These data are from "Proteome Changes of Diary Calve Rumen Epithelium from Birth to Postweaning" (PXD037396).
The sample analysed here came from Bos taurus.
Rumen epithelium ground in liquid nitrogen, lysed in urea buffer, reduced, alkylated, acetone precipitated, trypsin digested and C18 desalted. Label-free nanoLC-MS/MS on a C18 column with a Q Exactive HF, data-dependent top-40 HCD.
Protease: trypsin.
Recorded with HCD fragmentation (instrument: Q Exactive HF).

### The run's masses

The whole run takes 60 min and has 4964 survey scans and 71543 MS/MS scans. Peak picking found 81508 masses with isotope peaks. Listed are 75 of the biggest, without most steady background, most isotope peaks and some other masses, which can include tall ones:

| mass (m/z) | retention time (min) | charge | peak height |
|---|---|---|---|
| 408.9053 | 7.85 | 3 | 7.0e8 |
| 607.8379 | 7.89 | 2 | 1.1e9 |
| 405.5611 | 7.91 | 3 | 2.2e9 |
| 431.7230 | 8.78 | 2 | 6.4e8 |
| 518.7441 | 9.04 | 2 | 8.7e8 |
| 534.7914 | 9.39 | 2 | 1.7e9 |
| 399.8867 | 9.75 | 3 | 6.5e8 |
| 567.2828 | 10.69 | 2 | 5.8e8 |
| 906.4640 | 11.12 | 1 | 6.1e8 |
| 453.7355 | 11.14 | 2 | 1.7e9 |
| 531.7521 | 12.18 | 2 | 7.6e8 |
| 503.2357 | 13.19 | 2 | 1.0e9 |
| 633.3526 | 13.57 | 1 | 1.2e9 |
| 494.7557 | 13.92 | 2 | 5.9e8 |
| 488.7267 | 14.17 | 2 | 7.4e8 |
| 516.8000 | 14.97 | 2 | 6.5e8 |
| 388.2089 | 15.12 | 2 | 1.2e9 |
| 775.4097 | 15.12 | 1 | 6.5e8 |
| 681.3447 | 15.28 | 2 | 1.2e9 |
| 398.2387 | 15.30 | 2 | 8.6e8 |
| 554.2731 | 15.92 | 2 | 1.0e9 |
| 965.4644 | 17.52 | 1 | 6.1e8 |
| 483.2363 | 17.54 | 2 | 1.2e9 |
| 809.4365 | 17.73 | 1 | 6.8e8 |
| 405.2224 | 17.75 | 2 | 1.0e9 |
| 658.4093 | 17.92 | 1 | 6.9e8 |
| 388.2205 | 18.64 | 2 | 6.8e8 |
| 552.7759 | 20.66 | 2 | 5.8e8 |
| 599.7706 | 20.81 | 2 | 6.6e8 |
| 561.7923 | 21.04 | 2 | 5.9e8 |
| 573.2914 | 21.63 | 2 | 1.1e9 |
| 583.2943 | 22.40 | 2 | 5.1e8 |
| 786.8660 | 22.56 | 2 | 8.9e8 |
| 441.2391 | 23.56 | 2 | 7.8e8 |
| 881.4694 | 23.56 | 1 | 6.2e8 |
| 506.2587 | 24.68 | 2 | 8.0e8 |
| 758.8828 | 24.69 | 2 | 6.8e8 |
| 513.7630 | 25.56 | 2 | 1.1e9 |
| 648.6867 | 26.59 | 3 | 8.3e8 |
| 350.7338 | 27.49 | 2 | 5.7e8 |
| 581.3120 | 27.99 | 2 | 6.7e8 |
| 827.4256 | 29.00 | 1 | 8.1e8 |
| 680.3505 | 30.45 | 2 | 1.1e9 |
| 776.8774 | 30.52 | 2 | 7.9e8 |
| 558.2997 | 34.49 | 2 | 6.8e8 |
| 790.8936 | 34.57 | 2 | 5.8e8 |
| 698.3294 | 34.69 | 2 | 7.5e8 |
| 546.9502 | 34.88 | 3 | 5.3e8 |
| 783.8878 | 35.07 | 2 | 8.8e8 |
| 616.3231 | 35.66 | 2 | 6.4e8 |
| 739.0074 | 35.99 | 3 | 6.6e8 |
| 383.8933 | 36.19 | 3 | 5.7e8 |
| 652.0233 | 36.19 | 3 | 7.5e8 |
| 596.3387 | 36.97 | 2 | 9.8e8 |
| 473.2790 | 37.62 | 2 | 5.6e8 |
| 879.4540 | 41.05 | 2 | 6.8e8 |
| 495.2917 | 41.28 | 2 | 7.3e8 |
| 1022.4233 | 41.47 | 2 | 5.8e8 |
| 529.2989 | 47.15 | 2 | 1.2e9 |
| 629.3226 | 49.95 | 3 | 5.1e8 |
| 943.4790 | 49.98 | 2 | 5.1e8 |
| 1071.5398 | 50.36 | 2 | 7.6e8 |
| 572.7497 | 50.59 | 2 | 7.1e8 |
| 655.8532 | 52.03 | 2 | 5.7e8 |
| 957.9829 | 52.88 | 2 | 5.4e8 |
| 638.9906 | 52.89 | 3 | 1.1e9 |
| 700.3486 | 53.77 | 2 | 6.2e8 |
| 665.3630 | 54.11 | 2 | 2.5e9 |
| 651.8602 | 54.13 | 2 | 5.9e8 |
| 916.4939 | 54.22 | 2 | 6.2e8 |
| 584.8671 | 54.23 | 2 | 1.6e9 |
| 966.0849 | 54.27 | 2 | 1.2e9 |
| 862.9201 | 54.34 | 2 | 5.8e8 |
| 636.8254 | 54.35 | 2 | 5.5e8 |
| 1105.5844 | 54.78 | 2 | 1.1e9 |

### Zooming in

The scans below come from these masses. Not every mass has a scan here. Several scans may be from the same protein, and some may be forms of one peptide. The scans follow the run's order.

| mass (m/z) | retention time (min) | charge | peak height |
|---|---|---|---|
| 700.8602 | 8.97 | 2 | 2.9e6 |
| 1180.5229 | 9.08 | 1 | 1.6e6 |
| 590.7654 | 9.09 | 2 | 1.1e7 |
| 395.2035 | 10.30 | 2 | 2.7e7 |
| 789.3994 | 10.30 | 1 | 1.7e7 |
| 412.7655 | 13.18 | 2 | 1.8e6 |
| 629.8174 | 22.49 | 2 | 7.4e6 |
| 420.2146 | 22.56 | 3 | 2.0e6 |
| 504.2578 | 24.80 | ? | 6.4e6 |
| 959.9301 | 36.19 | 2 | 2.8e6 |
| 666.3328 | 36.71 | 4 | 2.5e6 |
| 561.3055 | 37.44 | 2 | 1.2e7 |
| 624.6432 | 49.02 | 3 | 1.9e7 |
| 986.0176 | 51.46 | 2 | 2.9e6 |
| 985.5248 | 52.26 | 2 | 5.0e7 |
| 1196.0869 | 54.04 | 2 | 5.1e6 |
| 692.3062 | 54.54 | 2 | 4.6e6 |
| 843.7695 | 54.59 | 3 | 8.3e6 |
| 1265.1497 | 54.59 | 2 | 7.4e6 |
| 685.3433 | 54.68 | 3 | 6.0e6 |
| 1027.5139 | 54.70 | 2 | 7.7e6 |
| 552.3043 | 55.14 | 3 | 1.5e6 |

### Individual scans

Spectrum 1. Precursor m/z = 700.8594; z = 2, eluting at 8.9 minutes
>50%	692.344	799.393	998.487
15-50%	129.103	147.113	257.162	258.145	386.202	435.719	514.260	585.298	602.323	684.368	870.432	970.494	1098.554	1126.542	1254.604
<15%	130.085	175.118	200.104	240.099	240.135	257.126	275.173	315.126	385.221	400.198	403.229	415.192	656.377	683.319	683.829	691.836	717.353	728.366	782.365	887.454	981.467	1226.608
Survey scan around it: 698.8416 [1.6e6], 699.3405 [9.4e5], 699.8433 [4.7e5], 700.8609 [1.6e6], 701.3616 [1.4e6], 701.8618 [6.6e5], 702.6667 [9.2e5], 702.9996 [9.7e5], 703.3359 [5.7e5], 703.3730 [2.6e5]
Assignment: no confident match

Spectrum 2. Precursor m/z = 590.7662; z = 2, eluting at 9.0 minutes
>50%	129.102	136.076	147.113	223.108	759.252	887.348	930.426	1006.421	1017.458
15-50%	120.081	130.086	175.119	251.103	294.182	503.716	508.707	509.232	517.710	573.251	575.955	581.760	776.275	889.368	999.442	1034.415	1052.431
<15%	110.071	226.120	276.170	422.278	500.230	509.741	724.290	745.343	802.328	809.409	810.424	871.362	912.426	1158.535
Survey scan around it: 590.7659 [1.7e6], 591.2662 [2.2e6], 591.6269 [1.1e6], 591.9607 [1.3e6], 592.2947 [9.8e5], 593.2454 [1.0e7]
Assignment: YSGQEGDKFK and a sodium ion in place of a proton (+21.982 Da), position not fixed by the fragments
Confidence in the match: 0.90
Other candidates: none close
From: Protein S100-A2 (S100A2, P10462)
Peak labels: 120.081: immonium F; 129.102: y(1)-H2O+; 130.086: y(1)-NH3+; 136.076: immonium Y; 147.113: y(1)+; 223.108: a(2)+; 251.103: b(2)+; 276.170: y(2)-H2O+; 294.182: y(2)+; 422.278: y(3)+; 500.230: y(9)-H2O++; 508.707: b(9)-H2O++; 509.232: y(9)++; 517.710: b(9)++; 581.760: prec-H2O++; 745.343: y(6)+; 759.252: b(7)+; 887.348: b(8)+; 912.426: y(8)-H2O+; 930.426: y(8)+; 999.442: y(9)-H2O+; 1006.421: a(9)+; 1017.458: y(9)+; 1034.415: b(9)+

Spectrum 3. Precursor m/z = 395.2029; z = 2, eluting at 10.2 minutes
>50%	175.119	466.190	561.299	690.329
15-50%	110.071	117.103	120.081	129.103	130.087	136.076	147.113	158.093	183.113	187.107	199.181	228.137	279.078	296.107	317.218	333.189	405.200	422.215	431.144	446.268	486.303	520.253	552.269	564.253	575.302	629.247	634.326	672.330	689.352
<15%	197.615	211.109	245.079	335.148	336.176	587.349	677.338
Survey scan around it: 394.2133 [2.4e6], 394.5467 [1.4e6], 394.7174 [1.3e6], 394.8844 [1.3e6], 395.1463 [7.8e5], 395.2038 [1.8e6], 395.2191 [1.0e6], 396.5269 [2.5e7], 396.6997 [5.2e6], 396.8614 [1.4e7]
Assignment: VDEEGLK
Confidence in the match: 0.99
Other candidates: none close
From: Protein S100-A2 (S100A2, P10462)
Peak labels: 129.103: y(1)-H2O+; 130.087: y(1)-NH3+; 147.113: y(1)+; 187.107: a(2)+; 317.218: y(3)+; 431.144: internal DEEG; 575.302: y(5)+; 690.329: y(6)+

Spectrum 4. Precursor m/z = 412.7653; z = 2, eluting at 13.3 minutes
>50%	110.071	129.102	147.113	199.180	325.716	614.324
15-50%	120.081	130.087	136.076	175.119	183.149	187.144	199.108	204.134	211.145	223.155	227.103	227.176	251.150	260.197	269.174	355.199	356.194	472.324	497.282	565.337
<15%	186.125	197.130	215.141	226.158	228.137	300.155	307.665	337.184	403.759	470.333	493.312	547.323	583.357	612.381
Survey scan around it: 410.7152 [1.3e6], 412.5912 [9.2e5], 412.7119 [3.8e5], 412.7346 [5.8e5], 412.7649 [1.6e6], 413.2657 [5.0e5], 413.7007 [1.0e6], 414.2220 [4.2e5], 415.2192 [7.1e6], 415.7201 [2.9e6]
Assignment: TGVPPLLK
Confidence in the match: 0.90
Other candidates: none close
From: X-ray radiation resistance-associated protein 1 (XRRA1, A0AAA9T6L9)
Peak labels: 129.102: y(1)-H2O+; 130.087: y(1)-NH3+; 147.113: y(1)+; 260.197: y(2)+; 337.184: b(4)-H2O+; 355.199: b(4)+; 403.759: prec-H2O++; 470.333: y(4)+; 547.323: b(6)-H2O+; 565.337: b(6)+

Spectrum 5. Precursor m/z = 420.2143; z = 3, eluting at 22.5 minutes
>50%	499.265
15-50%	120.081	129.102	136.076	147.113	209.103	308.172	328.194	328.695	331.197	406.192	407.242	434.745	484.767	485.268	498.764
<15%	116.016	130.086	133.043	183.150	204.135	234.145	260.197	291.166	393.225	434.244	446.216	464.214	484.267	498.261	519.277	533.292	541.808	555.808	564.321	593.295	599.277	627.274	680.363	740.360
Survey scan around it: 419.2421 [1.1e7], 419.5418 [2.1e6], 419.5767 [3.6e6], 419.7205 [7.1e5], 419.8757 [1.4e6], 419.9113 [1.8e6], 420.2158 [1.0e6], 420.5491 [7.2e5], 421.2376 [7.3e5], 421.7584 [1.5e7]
Assignment: KGDYYIIN[Deamidated]GSK
Confidence in the match: 0.99
Other candidates: none close
From: Short/branched chain specific acyl-CoA dehydrogenase, mitochondrial (ACADSB, Q5EAD4)
Peak labels: 129.102: y(1)-H2O+; 130.086: y(1)-NH3+; 136.076: immonium Y; 147.113: y(1)+; 234.145: y(2)+; 291.166: y(3)+; 308.172: y(6)-NH3++; 406.192: y(4)+; 464.214: b(4)+; 519.277: y(5)+; 627.274: b(5)+; 740.360: b(6)+

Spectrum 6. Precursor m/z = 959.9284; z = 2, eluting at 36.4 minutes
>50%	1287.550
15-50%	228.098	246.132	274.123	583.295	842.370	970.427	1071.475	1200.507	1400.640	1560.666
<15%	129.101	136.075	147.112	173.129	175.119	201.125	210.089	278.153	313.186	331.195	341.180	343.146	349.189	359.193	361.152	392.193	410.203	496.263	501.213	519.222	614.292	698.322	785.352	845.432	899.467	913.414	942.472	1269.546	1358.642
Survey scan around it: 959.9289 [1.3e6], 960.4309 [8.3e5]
Assignment: ASSIC[Carbamidomethyl]ISETGAGSDSFAMK
Confidence in the match: 0.99
Other candidates: none close
From: Short/branched chain specific acyl-CoA dehydrogenase, mitochondrial (ACADSB, Q5EAD4)
Peak labels: 129.101: y(1)-H2O+; 147.112: y(1)+; 173.129: internal SI-CO; 201.125: internal SI; 228.098: b(3)-H2O+; 274.123: internal IC[Carbamidomethyl]; 278.153: y(2)+; 331.195: a(4)+; 341.180: b(4)-H2O+; 343.146: internal SIC[Carbamidomethyl]-H2O; 349.189: y(3)+; 359.193: b(4)+; 361.152: internal SIC[Carbamidomethyl]; 496.263: y(4)+; 501.213: b(5)-H2O+; 519.222: b(5)+; 583.295: y(5)+; 614.292: b(6)-H2O+; 698.322: y(6)+; 785.352: y(7)+; 842.370: y(8)+; 913.414: y(9)+; 970.427: y(10)+; 1071.475: y(11)+; 1200.507: y(12)+; 1269.546: y(13)-H2O+; 1287.550: y(13)+; 1400.640: y(14)+; 1560.666: y(15)+

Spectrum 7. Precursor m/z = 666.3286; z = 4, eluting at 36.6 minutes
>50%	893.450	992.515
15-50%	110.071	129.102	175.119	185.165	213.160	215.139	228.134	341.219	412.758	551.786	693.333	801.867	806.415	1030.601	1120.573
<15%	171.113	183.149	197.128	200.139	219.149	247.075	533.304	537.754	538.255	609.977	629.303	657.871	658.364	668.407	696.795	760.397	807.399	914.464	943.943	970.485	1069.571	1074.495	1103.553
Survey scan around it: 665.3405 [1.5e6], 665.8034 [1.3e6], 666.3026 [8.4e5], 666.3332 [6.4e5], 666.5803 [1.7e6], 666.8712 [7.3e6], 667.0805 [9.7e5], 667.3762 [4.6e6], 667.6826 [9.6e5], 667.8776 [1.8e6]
Assignment: EIGNLLHPSVPISDDEDADNKVER
Confidence in the match: 0.90
Other candidates: none close
From: Serine--tRNA ligase, cytoplasmic (SARS1, Q9GMB8)
Peak labels: 110.071: immonium H; 175.119: y(1)+; 215.139: a(2)+; 538.255: y(9)++; 629.303: y(17)+++; 696.795: y(12)++; 760.397: y(6)+; 801.867: y(14)++; 807.399: y(22)+++

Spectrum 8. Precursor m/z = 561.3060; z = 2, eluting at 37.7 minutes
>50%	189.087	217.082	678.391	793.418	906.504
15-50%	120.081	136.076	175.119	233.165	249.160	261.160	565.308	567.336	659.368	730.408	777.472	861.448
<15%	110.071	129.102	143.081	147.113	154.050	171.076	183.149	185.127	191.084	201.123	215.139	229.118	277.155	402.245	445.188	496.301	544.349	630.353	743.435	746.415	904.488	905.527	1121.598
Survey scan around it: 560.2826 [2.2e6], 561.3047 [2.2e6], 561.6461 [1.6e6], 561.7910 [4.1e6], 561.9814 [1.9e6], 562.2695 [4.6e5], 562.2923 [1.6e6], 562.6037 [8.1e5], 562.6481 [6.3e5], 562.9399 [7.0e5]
Assignment: SEQPIAALHR
Confidence in the match: 0.99
Other candidates: none close
From: Serine--tRNA ligase, cytoplasmic (SARS1, Q9GMB8)
Peak labels: 110.071: immonium H; 175.119: y(1)+; 189.087: a(2)+; 217.082: b(2)+; 496.301: y(4)+; 567.336: y(5)+; 777.472: y(7)+; 905.527: y(8)+; 1121.598: prec+

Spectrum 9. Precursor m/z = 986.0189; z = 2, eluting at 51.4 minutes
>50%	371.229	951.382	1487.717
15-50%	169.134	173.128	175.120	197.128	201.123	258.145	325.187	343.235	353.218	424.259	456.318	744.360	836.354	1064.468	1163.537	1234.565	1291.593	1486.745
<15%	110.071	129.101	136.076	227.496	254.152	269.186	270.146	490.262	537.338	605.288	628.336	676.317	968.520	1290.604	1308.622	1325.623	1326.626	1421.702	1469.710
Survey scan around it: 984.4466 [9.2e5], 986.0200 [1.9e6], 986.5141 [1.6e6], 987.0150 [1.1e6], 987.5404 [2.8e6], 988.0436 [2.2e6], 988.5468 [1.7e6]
Assignment: ISLGLPVGAVIN[Deamidated]C[Carbamidomethyl]ADNTGAK
Confidence in the match: 0.98
Other candidates: none close
From: Large ribosomal subunit protein uL14 (RPL23, Q3T057)
Peak labels: 129.101: y(1)-H2O+; 169.134: internal PV-CO; 173.128: a(2)+; 197.128: internal PV; 201.123: b(2)+; 254.152: internal PVG; 258.145: y(3)-NH3+; 325.187: internal PVGA; 343.235: a(4)+; 353.218: b(4)-H2O+; 371.229: b(4)+; 490.262: y(5)+; 537.338: internal PVGAVI; 605.288: y(6)+; 744.360: y(15)++; 836.354: y(8)+; 951.382: y(9)+; 1064.468: y(10)+; 1163.537: y(11)+; 1234.565: y(12)+; 1291.593: y(13)+; 1469.710: y(15)-H2O+; 1487.717: y(15)+

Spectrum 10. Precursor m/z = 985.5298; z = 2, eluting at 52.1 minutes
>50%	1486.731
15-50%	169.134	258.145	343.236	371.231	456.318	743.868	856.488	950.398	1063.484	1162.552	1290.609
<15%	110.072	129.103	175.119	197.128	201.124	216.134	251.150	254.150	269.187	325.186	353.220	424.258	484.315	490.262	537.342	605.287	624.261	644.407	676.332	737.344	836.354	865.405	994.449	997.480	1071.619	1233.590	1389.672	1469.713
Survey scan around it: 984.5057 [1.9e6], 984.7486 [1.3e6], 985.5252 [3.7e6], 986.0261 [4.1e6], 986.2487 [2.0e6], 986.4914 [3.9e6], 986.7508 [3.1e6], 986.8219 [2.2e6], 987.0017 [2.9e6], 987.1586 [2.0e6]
Compared with scan 9, this peptide measures about 0.98 Da lighter. Shared peaks include scan 9's b(2)+, b(4)+, y(5)+, y(6)+ and y(8)+. Shifted by that mass: that scan's y(9)+ to 950.398, y(10)+ to 1063.484, y(11)+ to 1162.552, y(12)+ to 1233.590, y(13)+ to 1290.609.
Assignment: ISLGLPVGAVINC[Carbamidomethyl]ADNTGAK
Confidence in the match: 0.90
Other candidates: none close
From: Large ribosomal subunit protein uL14 (RPL23, Q3T057)
Peak labels: 129.103: y(1)-H2O+; 169.134: internal PV-CO; 197.128: internal PV; 201.124: b(2)+; 254.150: internal PVG; 258.145: y(3)-NH3+; 325.186: internal PVGA; 343.236: a(4)+; 353.220: b(4)-H2O+; 371.231: b(4)+; 424.258: internal PVGAV; 456.318: a(5)+; 484.315: b(5)+; 490.262: y(5)+; 537.342: internal PVGAVI; 605.287: y(6)+; 676.332: y(7)+; 743.868: y(15)++; 836.354: y(8)+; 950.398: y(9)+; 1063.484: y(10)+; 1162.552: y(11)+; 1233.590: y(12)+; 1290.609: y(13)+; 1389.672: y(14)+; 1469.713: y(15)-NH3+; 1486.731: y(15)+

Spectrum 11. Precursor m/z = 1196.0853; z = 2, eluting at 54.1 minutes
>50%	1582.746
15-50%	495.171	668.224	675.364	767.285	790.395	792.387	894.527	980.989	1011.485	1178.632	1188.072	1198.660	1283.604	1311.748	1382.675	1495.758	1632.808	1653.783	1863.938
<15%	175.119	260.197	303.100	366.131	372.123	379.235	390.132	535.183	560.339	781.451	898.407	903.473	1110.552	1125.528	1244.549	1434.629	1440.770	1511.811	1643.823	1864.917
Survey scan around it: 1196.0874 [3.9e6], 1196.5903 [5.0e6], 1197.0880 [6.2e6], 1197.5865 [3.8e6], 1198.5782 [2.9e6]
Assignment: ATSNGPPLAPLQTFTDEEMMIK
Confidence in the match: 0.90
Other candidates: none close
From: Short/branched chain specific acyl-CoA dehydrogenase, mitochondrial (ACADSB, Q5EAD4)
Peak labels: 260.197: y(2)+; 372.123: internal EEM-H2O; 379.235: internal PPLA; 390.132: internal EEM; 792.387: b(9)-NH3+; 980.989: y(17)++; 1244.549: y(10)+; 1582.746: y(13)+; 1653.783: y(14)+

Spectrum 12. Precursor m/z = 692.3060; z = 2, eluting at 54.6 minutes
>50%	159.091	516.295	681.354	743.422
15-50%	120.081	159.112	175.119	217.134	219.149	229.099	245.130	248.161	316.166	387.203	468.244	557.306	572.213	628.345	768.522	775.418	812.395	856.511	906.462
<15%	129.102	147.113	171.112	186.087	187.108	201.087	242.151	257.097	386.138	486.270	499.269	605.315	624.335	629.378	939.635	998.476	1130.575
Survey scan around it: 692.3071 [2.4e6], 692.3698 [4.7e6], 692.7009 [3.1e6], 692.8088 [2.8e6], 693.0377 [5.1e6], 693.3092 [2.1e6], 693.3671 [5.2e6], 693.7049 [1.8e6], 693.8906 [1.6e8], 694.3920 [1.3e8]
Assignment: C[Pyro-carbamidomethyl]IEWMGGVGYTK
Confidence in the match: 0.75
Other candidates: something unlisted (confidence 0.25)
From: Short/branched chain specific acyl-CoA dehydrogenase, mitochondrial (ACADSB, Q5EAD4), if the peptide is right
Peak labels: 129.102: y(1)-H2O+; 147.113: y(1)+; 159.091: immonium W; 229.099: a(2)+; 248.161: y(2)+; 257.097: b(2)+; 386.138: b(3)+; 468.244: y(4)+; 572.213: b(4)+; 624.335: y(6)+; 681.354: y(7)+; 812.395: y(8)+; 998.476: y(9)+

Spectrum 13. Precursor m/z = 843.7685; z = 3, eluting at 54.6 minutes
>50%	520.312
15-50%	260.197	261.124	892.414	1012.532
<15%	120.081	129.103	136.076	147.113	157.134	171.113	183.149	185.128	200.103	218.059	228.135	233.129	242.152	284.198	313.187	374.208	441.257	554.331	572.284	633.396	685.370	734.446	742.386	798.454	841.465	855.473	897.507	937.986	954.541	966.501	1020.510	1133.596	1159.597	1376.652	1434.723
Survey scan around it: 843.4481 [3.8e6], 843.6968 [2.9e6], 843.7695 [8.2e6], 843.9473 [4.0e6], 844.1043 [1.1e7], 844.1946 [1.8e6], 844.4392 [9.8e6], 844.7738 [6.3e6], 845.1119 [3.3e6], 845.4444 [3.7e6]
Assignment: IGIAAQMLGVAQGC[Carbamidomethyl]FDYTIPYIK
Confidence in the match: 0.99
Other candidates: none close
From: Short/branched chain specific acyl-CoA dehydrogenase, mitochondrial (ACADSB, Q5EAD4)
Peak labels: 120.081: immonium F; 129.103: y(1)-H2O+; 136.076: immonium Y; 147.113: y(1)+; 157.134: internal IA-CO; 171.113: b(2)+; 185.128: internal IA; 200.103: internal AQ; 218.059: internal GC[Carbamidomethyl]; 228.135: internal GVA; 233.129: internal PY-CO; 242.152: internal GIA; 260.197: y(2)+; 261.124: internal PY; 284.198: b(3)+; 313.187: internal GIAA; 374.208: internal IPY; 520.312: y(4)+; 554.331: b(6)+; 633.396: y(5)+; 685.370: b(7)+; 734.446: y(6)+; 798.454: b(8)+; 855.473: b(9)+; 897.507: y(7)+; 954.541: b(10)+; 1012.532: y(8)+; 1159.597: y(9)+; 1376.652: y(11)+

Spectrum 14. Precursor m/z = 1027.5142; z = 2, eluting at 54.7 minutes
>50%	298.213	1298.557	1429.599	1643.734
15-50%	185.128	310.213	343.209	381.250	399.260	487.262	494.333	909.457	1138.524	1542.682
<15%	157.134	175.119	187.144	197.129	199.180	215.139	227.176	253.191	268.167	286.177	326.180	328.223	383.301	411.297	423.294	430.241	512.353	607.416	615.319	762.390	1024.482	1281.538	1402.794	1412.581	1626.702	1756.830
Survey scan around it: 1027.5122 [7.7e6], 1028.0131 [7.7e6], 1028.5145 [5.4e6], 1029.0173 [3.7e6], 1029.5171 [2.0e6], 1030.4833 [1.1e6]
Assignment: LALITIMC[Carbamidomethyl]NDFFQGSPAR
Confidence in the match: 0.99
Other candidates: none close
From: Protein S100-A2 (S100A2, P10462)
Peak labels: 157.134: a(2)+; 175.119: y(1)+; 185.128: b(2)+; 187.144: internal IT-CO; 197.129: internal IT-H2O; 199.180: internal LI-CO; 215.139: internal IT; 227.176: internal LI; 298.213: b(3)+; 310.213: internal LIT-H2O; 326.180: y(3)-NH3+; 328.223: internal LIT; 343.209: y(3)+; 383.301: a(4)+; 399.260: internal ALIT; 411.297: b(4)+; 430.241: y(4)+; 487.262: y(5)+; 494.333: b(5)-H2O+; 607.416: b(6)-H2O+; 615.319: y(6)+; 762.390: y(7)+; 909.457: y(8)+; 1024.482: y(9)+; 1138.524: y(10)+; 1281.538: y(11)-NH3+; 1298.557: y(11)+; 1412.581: y(12)-NH3+; 1429.599: y(12)+; 1542.682: y(13)+; 1626.702: y(14)-NH3+; 1643.734: y(14)+

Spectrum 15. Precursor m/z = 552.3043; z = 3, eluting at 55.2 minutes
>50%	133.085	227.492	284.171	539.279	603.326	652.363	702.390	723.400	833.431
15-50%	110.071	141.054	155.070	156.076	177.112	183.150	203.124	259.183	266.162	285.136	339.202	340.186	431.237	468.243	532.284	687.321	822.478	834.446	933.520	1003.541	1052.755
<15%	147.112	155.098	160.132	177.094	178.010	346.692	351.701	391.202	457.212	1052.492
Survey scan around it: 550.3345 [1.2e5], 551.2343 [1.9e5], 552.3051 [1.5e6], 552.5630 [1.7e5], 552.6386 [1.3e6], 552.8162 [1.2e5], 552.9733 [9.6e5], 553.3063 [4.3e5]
Assignment: PLEQALAVMVATFHK
Confidence in the match: 0.99
Other candidates: none close
From: Protein S100-A2 (S100A2, P10462)
Peak labels: 110.071: immonium H; 147.112: y(1)+; 183.150: a(2)+; 266.162: y(2)-H2O+; 284.171: y(2)+; 285.136: internal FH; 340.186: b(3)+; 351.701: y(6)++; 431.237: y(3)+; 468.243: b(4)+; 532.284: y(4)+; 539.279: b(5)+; 603.326: y(5)+; 652.363: b(6)+; 702.390: y(6)+; 723.400: b(7)+; 822.478: b(8)+; 833.431: y(7)+; 1003.541: y(9)+

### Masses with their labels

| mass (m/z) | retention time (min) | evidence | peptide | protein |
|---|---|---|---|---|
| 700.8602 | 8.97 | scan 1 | unlabelled | - |
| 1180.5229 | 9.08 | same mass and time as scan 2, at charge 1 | YSGQEGDKFK and a sodium ion in place of a proton (+21.982 Da), position not fixed by the fragments | S100A2 |
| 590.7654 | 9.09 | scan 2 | YSGQEGDKFK, carrying a sodium ion in place of a proton (+21.982 Da) at an undetermined site | S100A2 |
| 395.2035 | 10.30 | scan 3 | VDEEGLK | S100A2 |
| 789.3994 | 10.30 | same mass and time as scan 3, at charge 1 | VDEEGLK | S100A2 |
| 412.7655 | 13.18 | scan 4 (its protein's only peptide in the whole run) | TGVPPLLK | XRRA1 (rests on one peptide) |
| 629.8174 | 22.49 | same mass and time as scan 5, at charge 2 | KGDYYIIN[Deamidated]GSK | ACADSB |
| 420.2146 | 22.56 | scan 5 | KGDYYIIN[Deamidated]GSK | ACADSB |
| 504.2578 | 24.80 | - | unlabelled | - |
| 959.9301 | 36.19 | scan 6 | ASSIC[Carbamidomethyl]ISETGAGSDSFAMK | ACADSB |
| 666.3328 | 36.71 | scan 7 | EIGNLLHPSVPISDDEDADNKVER | SARS1 |
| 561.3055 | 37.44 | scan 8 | SEQPIAALHR | SARS1 |
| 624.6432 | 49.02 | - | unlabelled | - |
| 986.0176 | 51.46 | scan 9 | ISLGLPVGAVIN[Deamidated]C[Carbamidomethyl]ADNTGAK | RPL23 |
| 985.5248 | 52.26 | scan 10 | ISLGLPVGAVINC[Carbamidomethyl]ADNTGAK | RPL23 |
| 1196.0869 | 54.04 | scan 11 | ATSNGPPLAPLQTFTDEEMMIK | ACADSB |
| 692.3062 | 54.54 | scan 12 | C[Pyro-carbamidomethyl]IEWMGGVGYTK (uncertain) | ACADSB, if the peptide is right |
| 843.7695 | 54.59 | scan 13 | IGIAAQMLGVAQGC[Carbamidomethyl]FDYTIPYIK | ACADSB |
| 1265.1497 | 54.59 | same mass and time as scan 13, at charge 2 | IGIAAQMLGVAQGC[Carbamidomethyl]FDYTIPYIK | ACADSB |
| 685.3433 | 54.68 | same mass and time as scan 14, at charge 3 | LALITIMC[Carbamidomethyl]NDFFQGSPAR | S100A2 |
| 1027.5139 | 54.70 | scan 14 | LALITIMC[Carbamidomethyl]NDFFQGSPAR | S100A2 |
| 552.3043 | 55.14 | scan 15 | PLEQALAVMVATFHK | S100A2 |

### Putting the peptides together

- Scans 2, 3, 14 and 15: 4 peptides of Protein S100-A2 (S100A2, P10462). These scans cover residues 4-28, 50-56 and 79-96 of its 97 residues.
- Scans 5, 6, 11 and 13: 4 peptides of Short/branched chain specific acyl-CoA dehydrogenase, mitochondrial (ACADSB, Q5EAD4). These scans cover residues 44-65, 171-189, 195-205 and 295-317 of its 432 residues. Scan 12 may belong here too.
- Scans 7 and 8: 2 peptides of Serine--tRNA ligase, cytoplasmic (SARS1, Q9GMB8). These scans cover residues 134-157 and 272-281 of its 514 residues.